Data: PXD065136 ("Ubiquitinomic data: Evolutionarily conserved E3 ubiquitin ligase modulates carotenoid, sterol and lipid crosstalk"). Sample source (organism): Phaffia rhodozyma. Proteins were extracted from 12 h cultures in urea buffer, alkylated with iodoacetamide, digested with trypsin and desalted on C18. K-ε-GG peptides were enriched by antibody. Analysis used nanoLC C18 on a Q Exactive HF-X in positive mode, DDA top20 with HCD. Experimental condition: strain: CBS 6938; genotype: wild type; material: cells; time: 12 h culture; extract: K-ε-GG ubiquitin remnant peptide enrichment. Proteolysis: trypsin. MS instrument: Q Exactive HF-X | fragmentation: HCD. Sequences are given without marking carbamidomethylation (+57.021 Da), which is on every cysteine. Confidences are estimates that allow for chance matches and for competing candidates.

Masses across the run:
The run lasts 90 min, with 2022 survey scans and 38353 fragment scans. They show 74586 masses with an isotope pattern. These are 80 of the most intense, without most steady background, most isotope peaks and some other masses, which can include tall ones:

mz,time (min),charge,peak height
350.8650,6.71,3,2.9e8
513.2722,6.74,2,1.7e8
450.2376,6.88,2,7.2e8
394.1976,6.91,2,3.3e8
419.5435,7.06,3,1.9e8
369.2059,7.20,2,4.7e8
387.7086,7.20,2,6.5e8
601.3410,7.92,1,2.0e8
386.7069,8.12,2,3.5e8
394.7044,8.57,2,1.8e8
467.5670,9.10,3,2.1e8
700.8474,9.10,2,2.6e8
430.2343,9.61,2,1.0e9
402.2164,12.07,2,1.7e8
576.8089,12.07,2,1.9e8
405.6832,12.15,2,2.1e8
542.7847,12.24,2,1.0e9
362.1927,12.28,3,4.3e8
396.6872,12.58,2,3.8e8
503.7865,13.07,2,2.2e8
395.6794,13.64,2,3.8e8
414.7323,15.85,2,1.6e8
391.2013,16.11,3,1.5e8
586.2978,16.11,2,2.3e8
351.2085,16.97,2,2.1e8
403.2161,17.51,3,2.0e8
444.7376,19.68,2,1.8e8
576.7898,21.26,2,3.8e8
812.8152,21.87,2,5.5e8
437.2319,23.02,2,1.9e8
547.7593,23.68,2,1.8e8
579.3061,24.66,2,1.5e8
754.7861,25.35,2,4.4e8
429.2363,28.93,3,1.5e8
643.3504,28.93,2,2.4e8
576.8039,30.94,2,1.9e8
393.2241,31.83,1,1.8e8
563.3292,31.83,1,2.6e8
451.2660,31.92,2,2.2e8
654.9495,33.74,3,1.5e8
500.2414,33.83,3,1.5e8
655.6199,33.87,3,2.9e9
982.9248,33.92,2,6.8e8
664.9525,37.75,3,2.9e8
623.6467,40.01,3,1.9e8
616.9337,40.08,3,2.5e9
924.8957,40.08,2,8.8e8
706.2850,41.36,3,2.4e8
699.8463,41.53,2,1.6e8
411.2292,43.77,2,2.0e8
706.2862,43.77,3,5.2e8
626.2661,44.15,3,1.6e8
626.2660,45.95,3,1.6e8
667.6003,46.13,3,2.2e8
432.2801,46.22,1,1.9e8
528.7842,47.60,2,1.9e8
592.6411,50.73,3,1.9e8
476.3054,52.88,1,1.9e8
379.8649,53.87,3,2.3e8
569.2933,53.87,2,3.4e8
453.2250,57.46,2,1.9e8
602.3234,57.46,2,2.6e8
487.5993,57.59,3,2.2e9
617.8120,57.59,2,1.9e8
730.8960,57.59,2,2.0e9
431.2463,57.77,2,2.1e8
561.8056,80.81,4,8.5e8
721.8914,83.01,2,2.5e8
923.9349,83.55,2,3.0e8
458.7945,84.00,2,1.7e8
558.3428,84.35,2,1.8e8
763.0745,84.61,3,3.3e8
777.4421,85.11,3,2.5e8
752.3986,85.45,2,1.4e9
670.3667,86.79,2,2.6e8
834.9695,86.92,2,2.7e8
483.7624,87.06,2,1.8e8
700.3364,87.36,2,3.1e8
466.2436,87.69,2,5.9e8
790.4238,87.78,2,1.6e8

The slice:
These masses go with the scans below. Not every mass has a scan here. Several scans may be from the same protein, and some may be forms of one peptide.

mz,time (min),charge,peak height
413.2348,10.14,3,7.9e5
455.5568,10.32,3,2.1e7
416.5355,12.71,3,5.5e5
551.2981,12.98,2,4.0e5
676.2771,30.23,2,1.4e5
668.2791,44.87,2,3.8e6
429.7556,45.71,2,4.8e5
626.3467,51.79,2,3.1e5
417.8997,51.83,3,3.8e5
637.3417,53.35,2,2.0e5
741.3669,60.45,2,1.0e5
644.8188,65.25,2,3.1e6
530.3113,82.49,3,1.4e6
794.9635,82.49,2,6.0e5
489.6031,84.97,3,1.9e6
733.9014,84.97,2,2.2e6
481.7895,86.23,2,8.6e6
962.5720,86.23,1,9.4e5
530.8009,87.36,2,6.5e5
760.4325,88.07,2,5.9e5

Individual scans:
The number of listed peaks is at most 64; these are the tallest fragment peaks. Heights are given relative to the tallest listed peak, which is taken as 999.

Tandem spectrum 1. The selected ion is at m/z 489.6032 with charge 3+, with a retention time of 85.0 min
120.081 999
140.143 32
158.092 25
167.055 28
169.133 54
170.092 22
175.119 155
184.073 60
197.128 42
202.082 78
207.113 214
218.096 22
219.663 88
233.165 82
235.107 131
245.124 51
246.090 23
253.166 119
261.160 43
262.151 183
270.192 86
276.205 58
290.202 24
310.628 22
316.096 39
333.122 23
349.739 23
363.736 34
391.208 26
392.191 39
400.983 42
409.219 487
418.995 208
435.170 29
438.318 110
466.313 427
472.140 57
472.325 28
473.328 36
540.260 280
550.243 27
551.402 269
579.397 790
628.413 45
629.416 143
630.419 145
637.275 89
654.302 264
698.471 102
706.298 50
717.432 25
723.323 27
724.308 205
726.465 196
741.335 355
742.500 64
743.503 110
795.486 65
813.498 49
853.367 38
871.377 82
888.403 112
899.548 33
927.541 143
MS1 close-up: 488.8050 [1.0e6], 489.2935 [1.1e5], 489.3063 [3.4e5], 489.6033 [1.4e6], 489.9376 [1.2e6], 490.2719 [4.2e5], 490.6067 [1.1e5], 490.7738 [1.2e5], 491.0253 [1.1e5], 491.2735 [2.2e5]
Possible peptides: {"IRPVLFSNMFSR": "99%"}
Marked peaks: 120.081: immonium F, 579.397: b5, 409.219: y3, 466.313: b4, 741.335: y6, 540.260: y4, 551.402: a5, 654.302: y5, 207.113: internal-FS-CO, 724.308: y6-NH3, 726.465: b6, 262.151: y2, 175.119: y1, 927.541: b8, 235.107: internal-FS, 253.166: b2-NH3, 888.403: y7, 438.318: a4, 698.471: a6, 637.275: y5-NH3, 270.192: b2, 871.377: y7-NH3, 233.165: internal-LF-CO, 202.082: internal-SN, 795.486: b7-H2O, 184.073: internal-SN-H2O, 169.133: internal-PV-CO, 245.124: y2-NH3, 813.498: b7, 261.160: internal-LF, 197.128: internal-PV, 392.191: y3-NH3, 363.736: b6²⁺, 899.548: a8, 723.323: y6-H2O, 391.208: y3-H2O, 158.092: y1-NH3, 290.202: b5²⁺, 333.122: internal-SNM, 246.090: internal-NM, 218.096: internal-NM-CO

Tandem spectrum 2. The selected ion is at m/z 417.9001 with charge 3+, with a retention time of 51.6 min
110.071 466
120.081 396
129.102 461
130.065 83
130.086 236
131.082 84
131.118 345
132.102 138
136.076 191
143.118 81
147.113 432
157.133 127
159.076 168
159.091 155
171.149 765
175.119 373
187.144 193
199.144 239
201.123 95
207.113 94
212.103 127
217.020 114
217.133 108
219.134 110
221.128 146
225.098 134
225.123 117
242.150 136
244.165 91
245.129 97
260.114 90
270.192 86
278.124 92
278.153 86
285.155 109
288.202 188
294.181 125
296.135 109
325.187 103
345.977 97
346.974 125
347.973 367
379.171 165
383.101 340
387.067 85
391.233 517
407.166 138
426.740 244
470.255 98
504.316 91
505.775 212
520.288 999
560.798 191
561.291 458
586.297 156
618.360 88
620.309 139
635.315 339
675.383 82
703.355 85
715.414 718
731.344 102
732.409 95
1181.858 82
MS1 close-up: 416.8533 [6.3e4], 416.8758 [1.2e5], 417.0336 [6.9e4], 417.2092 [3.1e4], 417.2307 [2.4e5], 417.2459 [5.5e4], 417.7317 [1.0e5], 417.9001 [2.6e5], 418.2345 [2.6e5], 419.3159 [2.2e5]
Possible peptides: {"LQASHPNLPFK": "99%"}
Marked peaks: 715.414: y6, 391.233: y3, 110.071: immonium H, 129.102: y1-H2O, 561.291: y10-NH3²⁺, 147.113: y1, 120.081: immonium F, 426.740: y7²⁺, 130.086: y1-NH3, 505.775: y9²⁺, 560.798: y10-H2O²⁺, 242.150: b2, 294.181: y2, 225.123: b2-NH3, 296.135: internal-ASH, 325.187: internal-PNL, 731.344: b7-NH3, 470.255: y8²⁺, 278.124: internal-ASH-H2O, 504.316: y4, 618.360: y5

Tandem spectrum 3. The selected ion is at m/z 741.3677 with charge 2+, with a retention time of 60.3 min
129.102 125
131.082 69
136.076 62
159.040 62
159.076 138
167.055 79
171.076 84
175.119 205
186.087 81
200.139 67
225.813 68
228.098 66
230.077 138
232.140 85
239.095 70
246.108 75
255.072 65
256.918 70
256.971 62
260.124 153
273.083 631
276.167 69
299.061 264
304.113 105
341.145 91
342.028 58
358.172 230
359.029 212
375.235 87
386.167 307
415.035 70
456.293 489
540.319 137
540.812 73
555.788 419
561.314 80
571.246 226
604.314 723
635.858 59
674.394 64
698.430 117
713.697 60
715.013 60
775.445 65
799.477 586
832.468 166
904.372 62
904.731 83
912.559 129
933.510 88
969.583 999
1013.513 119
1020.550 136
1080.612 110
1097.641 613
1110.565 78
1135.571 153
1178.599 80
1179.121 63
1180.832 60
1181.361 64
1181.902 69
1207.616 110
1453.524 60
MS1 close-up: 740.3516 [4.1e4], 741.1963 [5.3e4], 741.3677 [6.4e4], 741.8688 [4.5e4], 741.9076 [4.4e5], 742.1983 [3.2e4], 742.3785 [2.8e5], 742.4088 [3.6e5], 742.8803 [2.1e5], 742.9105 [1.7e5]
Possible peptides: {"SASTDSTGTLWVTR": "90%"}
Marked peaks: 175.119: y1, 832.468: y7, 1135.571: y10, 159.076: b2, 1020.550: y9, 933.510: y8, 375.235: y3, 561.314: y4, 246.108: b3, 276.167: y2, 131.082: a2, 228.098: b3-H2O, 775.445: y6, 674.394: y5

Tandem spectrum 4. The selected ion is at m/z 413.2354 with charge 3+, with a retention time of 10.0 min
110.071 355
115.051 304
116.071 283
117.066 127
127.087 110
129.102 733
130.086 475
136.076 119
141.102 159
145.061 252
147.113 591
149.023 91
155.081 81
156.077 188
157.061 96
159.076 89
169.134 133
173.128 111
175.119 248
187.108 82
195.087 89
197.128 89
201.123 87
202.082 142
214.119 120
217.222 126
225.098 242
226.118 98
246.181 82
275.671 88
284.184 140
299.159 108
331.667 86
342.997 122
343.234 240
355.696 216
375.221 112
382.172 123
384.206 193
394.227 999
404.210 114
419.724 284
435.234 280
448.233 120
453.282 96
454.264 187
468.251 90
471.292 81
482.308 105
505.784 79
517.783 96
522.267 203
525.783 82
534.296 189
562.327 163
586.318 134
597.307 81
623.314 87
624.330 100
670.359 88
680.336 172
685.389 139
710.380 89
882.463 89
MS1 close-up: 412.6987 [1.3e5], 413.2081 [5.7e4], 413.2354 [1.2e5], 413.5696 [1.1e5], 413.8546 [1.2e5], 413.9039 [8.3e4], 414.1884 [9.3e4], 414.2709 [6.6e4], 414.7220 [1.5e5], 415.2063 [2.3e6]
Possible peptides: no peptide assigned
Some peaks fit a peptide that may have been co-isolated: SGGTSPYR/2 at m/z 412.70, with 145.061: b2, 175.119: y1, 202.082: b3, 435.234: y3, 522.267: y4, 623.314: y5, 680.336: y6

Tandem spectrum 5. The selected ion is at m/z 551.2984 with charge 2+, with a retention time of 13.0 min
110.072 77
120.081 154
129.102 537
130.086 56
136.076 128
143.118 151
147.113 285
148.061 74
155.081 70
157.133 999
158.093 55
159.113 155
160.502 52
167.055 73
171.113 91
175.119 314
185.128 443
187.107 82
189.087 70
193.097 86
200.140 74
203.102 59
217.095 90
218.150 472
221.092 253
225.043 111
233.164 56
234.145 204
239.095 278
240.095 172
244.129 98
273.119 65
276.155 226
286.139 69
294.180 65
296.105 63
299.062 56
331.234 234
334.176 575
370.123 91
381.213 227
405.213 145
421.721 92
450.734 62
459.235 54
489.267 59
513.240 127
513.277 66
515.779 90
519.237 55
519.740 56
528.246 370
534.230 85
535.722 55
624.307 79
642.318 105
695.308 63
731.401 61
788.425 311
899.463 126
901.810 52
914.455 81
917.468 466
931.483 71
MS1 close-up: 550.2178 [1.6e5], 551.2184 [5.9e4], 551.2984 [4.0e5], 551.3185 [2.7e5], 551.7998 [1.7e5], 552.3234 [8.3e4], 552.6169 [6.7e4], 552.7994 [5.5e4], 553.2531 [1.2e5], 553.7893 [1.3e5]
Possible peptides: {"GLK[GG]AVQDEK": "60%", "other": "40%"}
Marked peaks: 129.102: y1-H2O, 147.113: y1, 276.155: y2, 143.118: a2, 405.213: b7-NH3²⁺, 171.113: b2, 914.455: y7-NH3, 931.483: y7, 130.086: y1-NH3, 519.237: y4

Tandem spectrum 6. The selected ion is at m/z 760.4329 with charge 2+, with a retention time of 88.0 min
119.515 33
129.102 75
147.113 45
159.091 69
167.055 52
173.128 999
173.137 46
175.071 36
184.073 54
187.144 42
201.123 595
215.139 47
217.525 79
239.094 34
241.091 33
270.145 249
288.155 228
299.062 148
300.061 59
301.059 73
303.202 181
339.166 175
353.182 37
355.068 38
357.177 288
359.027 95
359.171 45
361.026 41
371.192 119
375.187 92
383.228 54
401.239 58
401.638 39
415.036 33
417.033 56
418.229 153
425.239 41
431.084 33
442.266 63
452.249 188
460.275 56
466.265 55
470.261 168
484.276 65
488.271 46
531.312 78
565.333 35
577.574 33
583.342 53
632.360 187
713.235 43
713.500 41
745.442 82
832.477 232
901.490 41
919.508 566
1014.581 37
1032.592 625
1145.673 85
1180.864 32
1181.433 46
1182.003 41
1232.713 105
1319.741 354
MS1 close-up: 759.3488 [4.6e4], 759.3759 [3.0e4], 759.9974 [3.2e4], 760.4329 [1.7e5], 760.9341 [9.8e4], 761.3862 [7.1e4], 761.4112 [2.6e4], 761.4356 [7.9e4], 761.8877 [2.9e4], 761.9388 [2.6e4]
Possible peptides: {"TVSSILSSLTIDGVK": "99%"}
Marked peaks: 173.128: a2, 1032.592: y10, 201.123: b2, 919.508: y9, 1319.741: y13, 357.177: b4-H2O, 270.145: b3-H2O, 832.477: y8, 288.155: b3, 632.360: y6, 303.202: y3, 470.261: b5-H2O, 418.229: y4, 1232.713: y12, 375.187: b4, 1145.673: y11, 745.442: y7, 531.312: y5, 129.102: y1-H2O, 401.239: internal-SSIL, 460.275: a5, 583.342: b6-H2O, 215.139: internal-LT, 488.271: b5, 147.113: y1, 187.144: internal-LT-CO, 901.490: y9-H2O, 1014.581: y10-H2O, 175.071: internal-SS

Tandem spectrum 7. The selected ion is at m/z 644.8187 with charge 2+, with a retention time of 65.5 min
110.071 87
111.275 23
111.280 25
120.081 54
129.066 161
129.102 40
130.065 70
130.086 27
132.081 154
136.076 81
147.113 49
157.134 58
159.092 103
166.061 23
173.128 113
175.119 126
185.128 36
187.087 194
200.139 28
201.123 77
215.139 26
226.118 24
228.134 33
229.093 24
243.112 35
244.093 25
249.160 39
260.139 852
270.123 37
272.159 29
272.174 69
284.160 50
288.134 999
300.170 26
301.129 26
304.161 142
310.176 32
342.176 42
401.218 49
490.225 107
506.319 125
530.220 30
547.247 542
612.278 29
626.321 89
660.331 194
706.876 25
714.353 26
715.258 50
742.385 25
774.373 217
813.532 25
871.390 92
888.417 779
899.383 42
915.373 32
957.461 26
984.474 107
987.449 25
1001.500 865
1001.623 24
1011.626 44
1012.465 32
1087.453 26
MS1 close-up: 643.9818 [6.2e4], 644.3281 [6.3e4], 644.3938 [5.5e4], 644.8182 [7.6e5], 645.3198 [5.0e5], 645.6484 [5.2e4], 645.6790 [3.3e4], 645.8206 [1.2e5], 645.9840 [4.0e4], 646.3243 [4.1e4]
Possible peptides: {"TWINNLGGEER": "99%"}
Marked peaks: 288.134: b2, 1001.500: y9, 260.139: a2, 888.417: y8, 547.247: y5, 774.373: y7, 660.331: y6, 304.161: y2, 175.119: y1, 490.225: y4, 984.474: y9-NH3, 159.092: immonium W, 871.390: y8-NH3, 272.174: internal-WI-CO, 401.218: b3, 342.176: internal-INN, 270.123: b2-H2O, 228.134: internal-IN, 530.220: y5-NH3, 612.278: b5-NH3, 200.139: internal-IN-CO, 300.170: internal-WI, 244.093: internal-GGE, 742.385: b6, 229.093: internal-NN

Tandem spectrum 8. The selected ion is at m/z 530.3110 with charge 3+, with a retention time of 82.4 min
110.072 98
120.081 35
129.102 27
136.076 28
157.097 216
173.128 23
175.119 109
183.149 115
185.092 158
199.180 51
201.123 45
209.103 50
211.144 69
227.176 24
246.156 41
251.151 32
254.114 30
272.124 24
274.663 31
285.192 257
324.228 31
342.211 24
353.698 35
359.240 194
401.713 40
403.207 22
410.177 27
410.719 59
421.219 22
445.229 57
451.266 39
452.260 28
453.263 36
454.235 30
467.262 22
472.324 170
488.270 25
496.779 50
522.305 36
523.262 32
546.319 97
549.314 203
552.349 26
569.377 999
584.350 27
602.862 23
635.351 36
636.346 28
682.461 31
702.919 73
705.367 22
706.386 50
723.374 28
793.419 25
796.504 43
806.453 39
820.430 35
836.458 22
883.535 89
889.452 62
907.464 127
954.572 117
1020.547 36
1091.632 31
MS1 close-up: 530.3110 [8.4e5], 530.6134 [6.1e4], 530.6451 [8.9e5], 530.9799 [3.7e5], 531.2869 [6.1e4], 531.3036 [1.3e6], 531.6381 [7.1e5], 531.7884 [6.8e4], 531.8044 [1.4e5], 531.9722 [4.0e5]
Possible peptides: {"SPSLLHASNLPILAR": "99%"}
Marked peaks: 569.377: y5, 285.192: y5²⁺, 157.097: a2, 359.240: y3, 472.324: y4, 185.092: b2, 907.464: b9, 954.572: y9, 183.149: internal-LP-CO, 175.119: y1, 110.072: immonium H, 546.319: y10²⁺, 883.535: y8, 702.919: y13²⁺, 211.144: internal-LP, 889.452: b9-H2O, 445.229: b9-H2O²⁺, 199.180: internal-LL-CO, 706.386: b7, 209.103: internal-HA, 201.123: internal-SL, 796.504: y7, 246.156: y2, 451.266: internal-SLLH, 1020.547: b10, 635.351: b6, 353.698: b7²⁺, 251.151: internal-LH, 682.461: y6, 324.228: internal-LPI, 1091.632: y10, 254.114: b3-H2O, 454.235: b9²⁺, 410.177: internal-HASN, 552.349: y5-NH3, 793.419: b8, 272.124: b3, 342.211: y3-NH3, 227.176: internal-LL, 602.862: y11²⁺, 173.128: internal-SL-CO

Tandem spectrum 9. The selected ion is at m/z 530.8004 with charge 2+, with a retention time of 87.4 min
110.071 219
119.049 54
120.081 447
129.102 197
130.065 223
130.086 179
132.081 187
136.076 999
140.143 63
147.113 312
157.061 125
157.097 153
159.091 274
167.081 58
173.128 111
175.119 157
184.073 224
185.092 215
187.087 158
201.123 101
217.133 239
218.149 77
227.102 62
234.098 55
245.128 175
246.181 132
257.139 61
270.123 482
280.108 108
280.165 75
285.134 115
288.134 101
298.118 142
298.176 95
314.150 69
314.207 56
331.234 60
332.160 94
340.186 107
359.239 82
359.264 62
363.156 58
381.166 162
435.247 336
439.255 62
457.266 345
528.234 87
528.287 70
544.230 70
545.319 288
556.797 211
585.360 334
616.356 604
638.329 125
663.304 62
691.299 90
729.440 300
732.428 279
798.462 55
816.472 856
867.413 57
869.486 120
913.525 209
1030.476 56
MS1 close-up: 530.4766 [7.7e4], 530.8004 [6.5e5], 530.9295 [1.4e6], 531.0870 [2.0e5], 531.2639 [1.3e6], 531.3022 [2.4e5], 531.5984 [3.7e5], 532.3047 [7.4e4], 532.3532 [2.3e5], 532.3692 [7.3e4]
Possible peptides: {"FPSIAWALR": "99%"}
Marked peaks: 816.472: y7, 616.356: y5, 120.081: immonium F, 457.266: y8²⁺, 729.440: y6, 545.319: y4, 159.091: immonium W, 217.133: a2, 913.525: y8, 245.128: b2, 175.119: y1, 298.176: internal-PSI, 332.160: b3, 359.239: y3, 280.165: internal-PSI-H2O, 528.287: y4-NH3, 314.150: b3-H2O, 798.462: y7-H2O

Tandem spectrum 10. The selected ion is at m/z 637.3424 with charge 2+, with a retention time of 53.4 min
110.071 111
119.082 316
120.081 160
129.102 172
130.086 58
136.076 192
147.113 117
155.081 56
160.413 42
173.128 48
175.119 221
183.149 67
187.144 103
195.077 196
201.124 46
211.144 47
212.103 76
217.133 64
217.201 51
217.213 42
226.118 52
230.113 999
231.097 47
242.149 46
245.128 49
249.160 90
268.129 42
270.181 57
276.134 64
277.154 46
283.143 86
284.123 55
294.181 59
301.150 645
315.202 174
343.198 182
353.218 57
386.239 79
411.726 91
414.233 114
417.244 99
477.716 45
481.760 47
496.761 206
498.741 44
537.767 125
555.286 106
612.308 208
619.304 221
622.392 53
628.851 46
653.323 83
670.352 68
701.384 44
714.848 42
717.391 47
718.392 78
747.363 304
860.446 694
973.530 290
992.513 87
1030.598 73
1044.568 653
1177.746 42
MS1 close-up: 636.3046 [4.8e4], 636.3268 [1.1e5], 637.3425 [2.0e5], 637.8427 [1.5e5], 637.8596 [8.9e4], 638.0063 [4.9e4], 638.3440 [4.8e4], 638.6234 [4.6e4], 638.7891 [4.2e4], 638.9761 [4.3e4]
Possible peptides: {"TQAILQSDLER": "99%"}
Marked peaks: 230.113: b2, 860.446: y7, 1044.568: y9, 301.150: b3, 747.363: y6, 973.530: y8, 175.119: y1, 619.304: y5, 414.233: b4, 417.244: y3, 283.143: b3-H2O, 386.239: a4, 212.103: b2-H2O, 284.123: b3-NH3, 242.149: internal-LQ

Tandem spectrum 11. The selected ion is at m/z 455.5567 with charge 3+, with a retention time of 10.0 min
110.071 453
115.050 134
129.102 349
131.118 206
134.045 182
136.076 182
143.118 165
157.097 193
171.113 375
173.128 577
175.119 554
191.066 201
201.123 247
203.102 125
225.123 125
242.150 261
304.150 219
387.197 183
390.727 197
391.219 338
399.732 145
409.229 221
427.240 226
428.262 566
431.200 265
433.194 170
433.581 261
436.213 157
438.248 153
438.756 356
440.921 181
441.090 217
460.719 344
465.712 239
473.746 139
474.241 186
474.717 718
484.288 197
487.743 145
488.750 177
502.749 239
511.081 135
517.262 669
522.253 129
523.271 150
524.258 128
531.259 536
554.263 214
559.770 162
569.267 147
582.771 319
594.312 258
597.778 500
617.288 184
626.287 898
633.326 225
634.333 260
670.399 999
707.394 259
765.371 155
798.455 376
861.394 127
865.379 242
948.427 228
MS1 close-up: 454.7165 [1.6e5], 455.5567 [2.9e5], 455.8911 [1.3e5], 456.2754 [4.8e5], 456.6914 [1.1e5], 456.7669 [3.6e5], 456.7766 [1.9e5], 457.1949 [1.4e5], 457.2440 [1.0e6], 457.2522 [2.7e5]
Possible peptides: unknown

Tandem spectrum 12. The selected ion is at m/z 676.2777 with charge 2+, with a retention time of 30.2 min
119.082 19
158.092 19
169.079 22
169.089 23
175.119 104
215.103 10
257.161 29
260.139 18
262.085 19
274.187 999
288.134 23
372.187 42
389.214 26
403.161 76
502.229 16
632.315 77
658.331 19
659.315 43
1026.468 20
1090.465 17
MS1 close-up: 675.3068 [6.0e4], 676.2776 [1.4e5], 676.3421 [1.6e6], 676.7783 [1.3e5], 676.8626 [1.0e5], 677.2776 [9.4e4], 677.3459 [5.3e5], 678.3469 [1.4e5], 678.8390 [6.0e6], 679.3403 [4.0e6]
Possible peptides: {"TCSTCSM[Oxidation]FVSR": "90%"}
Marked peaks: 175.119: y1, 1026.468: y9-CH4SO, 158.092: y1-NH3, 262.085: b2, 1090.465: y9, 502.229: y8²⁺

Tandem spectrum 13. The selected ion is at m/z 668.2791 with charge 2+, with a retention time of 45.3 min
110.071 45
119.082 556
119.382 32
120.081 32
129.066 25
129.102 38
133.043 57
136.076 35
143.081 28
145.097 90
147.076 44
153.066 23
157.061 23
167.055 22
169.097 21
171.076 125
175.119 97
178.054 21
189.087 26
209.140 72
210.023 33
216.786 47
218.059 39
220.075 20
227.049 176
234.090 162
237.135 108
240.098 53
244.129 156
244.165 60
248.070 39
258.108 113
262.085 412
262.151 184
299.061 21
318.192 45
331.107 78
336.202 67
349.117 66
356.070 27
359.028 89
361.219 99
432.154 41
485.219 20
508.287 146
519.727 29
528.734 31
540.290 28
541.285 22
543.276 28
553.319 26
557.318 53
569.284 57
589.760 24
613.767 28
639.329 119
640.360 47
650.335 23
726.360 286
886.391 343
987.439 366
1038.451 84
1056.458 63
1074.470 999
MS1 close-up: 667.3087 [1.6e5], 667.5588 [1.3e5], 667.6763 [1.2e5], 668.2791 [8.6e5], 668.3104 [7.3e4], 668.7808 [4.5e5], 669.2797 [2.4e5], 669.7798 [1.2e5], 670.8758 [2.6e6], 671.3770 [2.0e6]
Compared with scan 12, this peptide measures about 16.00 Da lighter. The peaks in common include scan 12's b2 and y1. Moved by the same mass: scan 12's y9 to 1074.470.
Possible peptides: {"TCSTCSMFVSR": "99%"}
Marked peaks: 1074.470: y9, 262.085: b2, 987.439: y8, 886.391: y7, 726.360: y6, 262.151: y2, 234.090: a2, 508.287: y4, 171.076: internal-ST-H2O, 639.329: y5, 361.219: y3, 175.119: y1, 331.107: b3-H2O, 349.117: b3, 1056.458: y9-H2O, 133.043: immonium C(cam), 432.154: b4-H2O, 248.070: internal-CS, 120.081: immonium F, 528.734: y9-H2O²⁺, 189.087: internal-ST, 220.075: internal-CS-CO, 485.219: y8-H2O²⁺

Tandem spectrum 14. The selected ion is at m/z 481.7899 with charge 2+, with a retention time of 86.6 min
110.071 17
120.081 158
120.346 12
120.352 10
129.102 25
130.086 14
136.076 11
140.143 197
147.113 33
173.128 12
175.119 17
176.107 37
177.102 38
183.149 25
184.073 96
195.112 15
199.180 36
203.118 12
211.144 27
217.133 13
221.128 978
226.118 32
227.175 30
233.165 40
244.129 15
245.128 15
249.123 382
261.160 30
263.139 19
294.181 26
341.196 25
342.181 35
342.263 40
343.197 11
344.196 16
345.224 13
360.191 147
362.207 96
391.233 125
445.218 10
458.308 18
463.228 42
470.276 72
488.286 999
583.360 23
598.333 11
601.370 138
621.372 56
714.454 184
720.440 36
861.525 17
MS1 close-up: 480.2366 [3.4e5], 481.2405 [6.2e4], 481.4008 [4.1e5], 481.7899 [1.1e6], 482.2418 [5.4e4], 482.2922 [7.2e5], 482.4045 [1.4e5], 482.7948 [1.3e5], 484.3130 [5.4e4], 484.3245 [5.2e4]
Possible peptides: {"TFLLPPFK": "99%"}
Marked peaks: 488.286: y4, 221.128: a2, 249.123: b2, 714.454: y6, 120.081: immonium F, 601.370: y5, 391.233: y3, 362.207: b3, 470.276: y4-H2O, 233.165: internal-FL-CO, 199.180: internal-LL-CO, 342.181: internal-PPF, 147.113: y1, 227.175: internal-LL, 261.160: internal-FL, 211.144: internal-LP, 294.181: y2, 183.149: internal-LP-CO, 129.102: y1-H2O, 861.525: y7, 344.196: b3-H2O, 195.112: internal-PP, 245.128: internal-PF, 130.086: y1-NH3, 217.133: internal-PF-CO

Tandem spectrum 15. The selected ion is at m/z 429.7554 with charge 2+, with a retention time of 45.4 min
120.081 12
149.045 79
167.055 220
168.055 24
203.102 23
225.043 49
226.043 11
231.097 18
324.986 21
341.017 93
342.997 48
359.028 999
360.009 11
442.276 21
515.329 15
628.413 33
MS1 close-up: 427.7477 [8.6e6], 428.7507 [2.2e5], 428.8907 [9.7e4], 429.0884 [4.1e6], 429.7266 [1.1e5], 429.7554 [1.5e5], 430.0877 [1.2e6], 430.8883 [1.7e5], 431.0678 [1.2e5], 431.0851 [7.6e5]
Possible peptides: {"TELVQLR": "90%"}
Marked peaks: 628.413: y5, 203.102: a2, 231.097: b2, 515.329: y4

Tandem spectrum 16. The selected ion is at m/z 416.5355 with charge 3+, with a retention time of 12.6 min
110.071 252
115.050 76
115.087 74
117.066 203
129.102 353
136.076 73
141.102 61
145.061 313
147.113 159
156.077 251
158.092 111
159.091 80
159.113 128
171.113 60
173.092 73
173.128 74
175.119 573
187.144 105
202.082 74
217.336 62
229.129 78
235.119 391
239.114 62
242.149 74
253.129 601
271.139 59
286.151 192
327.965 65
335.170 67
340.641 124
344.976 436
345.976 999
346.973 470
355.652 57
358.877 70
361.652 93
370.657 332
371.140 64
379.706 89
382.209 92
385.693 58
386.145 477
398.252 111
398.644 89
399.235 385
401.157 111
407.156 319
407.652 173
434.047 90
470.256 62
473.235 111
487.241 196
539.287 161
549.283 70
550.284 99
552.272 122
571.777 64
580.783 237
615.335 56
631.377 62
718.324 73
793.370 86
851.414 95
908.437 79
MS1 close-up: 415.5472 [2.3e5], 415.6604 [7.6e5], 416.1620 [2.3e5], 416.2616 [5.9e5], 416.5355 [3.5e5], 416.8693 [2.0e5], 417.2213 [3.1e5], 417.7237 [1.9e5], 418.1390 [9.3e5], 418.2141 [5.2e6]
Possible peptides: {"SGGTGSWKPHPH": "99%"}
Marked peaks: 253.129: y2, 235.119: y2-H2O, 145.061: b2, 110.071: immonium H, 156.077: y1, 580.783: y11²⁺, 117.066: a2, 487.241: y4, 552.272: y10²⁺, 473.235: y8²⁺, 159.091: immonium W, 202.082: b3, 571.777: y11-H2O²⁺, 615.335: y5

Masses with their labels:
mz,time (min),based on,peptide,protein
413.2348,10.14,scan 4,unlabelled,-
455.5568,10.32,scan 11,unlabelled,-
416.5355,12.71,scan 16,SGGTGSWKPHPH,Predicted regulator of rRNA gene transcription (MYB-binding protein) (A0A0F7SIG4)
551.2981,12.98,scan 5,GLK[GG]AVQDEK (uncertain),"Predicted regulator of rRNA gene transcription (MYB-binding protein) (A0A0F7SIG4), if the peptide is right"
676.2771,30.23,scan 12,TCSTCSM[Oxidation]FVSR,Predicted regulator of rRNA gene transcription (MYB-binding protein) (A0A0F7SIG4)
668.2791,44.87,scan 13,TCSTCSMFVSR,Predicted regulator of rRNA gene transcription (MYB-binding protein) (A0A0F7SIG4)
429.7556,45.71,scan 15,TELVQLR,Spindle assembly checkpoint component MAD1 (A0A0F7SZ32)
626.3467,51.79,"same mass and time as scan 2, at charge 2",LQASHPNLPFK,Predicted regulator of rRNA gene transcription (MYB-binding protein) (A0A0F7SIG4)
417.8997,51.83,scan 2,LQASHPNLPFK,Predicted regulator of rRNA gene transcription (MYB-binding protein) (A0A0F7SIG4)
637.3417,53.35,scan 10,TQAILQSDLER,Spindle assembly checkpoint component MAD1 (A0A0F7SZ32)
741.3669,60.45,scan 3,SASTDSTGTLWVTR,Predicted regulator of rRNA gene transcription (MYB-binding protein) (A0A0F7SIG4)
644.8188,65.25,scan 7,TWINNLGGEER,Predicted regulator of rRNA gene transcription (MYB-binding protein) (A0A0F7SIG4)
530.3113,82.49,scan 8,SPSLLHASNLPILAR,Predicted regulator of rRNA gene transcription (MYB-binding protein) (A0A0F7SIG4)
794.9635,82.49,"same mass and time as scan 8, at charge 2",SPSLLHASNLPILAR,Predicted regulator of rRNA gene transcription (MYB-binding protein) (A0A0F7SIG4)
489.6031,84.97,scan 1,IRPVLFSNMFSR,Predicted regulator of rRNA gene transcription (MYB-binding protein) (A0A0F7SIG4)
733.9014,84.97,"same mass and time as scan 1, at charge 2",IRPVLFSNMFSR,Predicted regulator of rRNA gene transcription (MYB-binding protein) (A0A0F7SIG4)
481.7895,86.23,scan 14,TFLLPPFK,Predicted regulator of rRNA gene transcription (MYB-binding protein) (A0A0F7SIG4)
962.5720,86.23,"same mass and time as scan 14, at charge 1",TFLLPPFK,Predicted regulator of rRNA gene transcription (MYB-binding protein) (A0A0F7SIG4)
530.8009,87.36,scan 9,FPSIAWALR,Predicted regulator of rRNA gene transcription (MYB-binding protein) (A0A0F7SIG4)
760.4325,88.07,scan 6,TVSSILSSLTIDGVK,Predicted regulator of rRNA gene transcription (MYB-binding protein) (A0A0F7SIG4)

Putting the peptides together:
- Scans 1, 2, 3, 6, 7, 8, 9, 12, 13, 14 and 16: 10 peptides of Predicted regulator of rRNA gene transcription (MYB-binding protein) (A0A0F7SIG4, Phaffia rhodozyma). These scans cover residues 292-325, 348-359, 439-449, 497-511, 634-647, 1017-1027 and 1067-1087 of its 1292 residues. Scan 5 may belong here too.
- Scans 10 and 15: 2 peptides of Spindle assembly checkpoint component MAD1 (A0A0F7SZ32, Phaffia rhodozyma). These scans cover residues 46-56 and 238-244 of its 686 residues.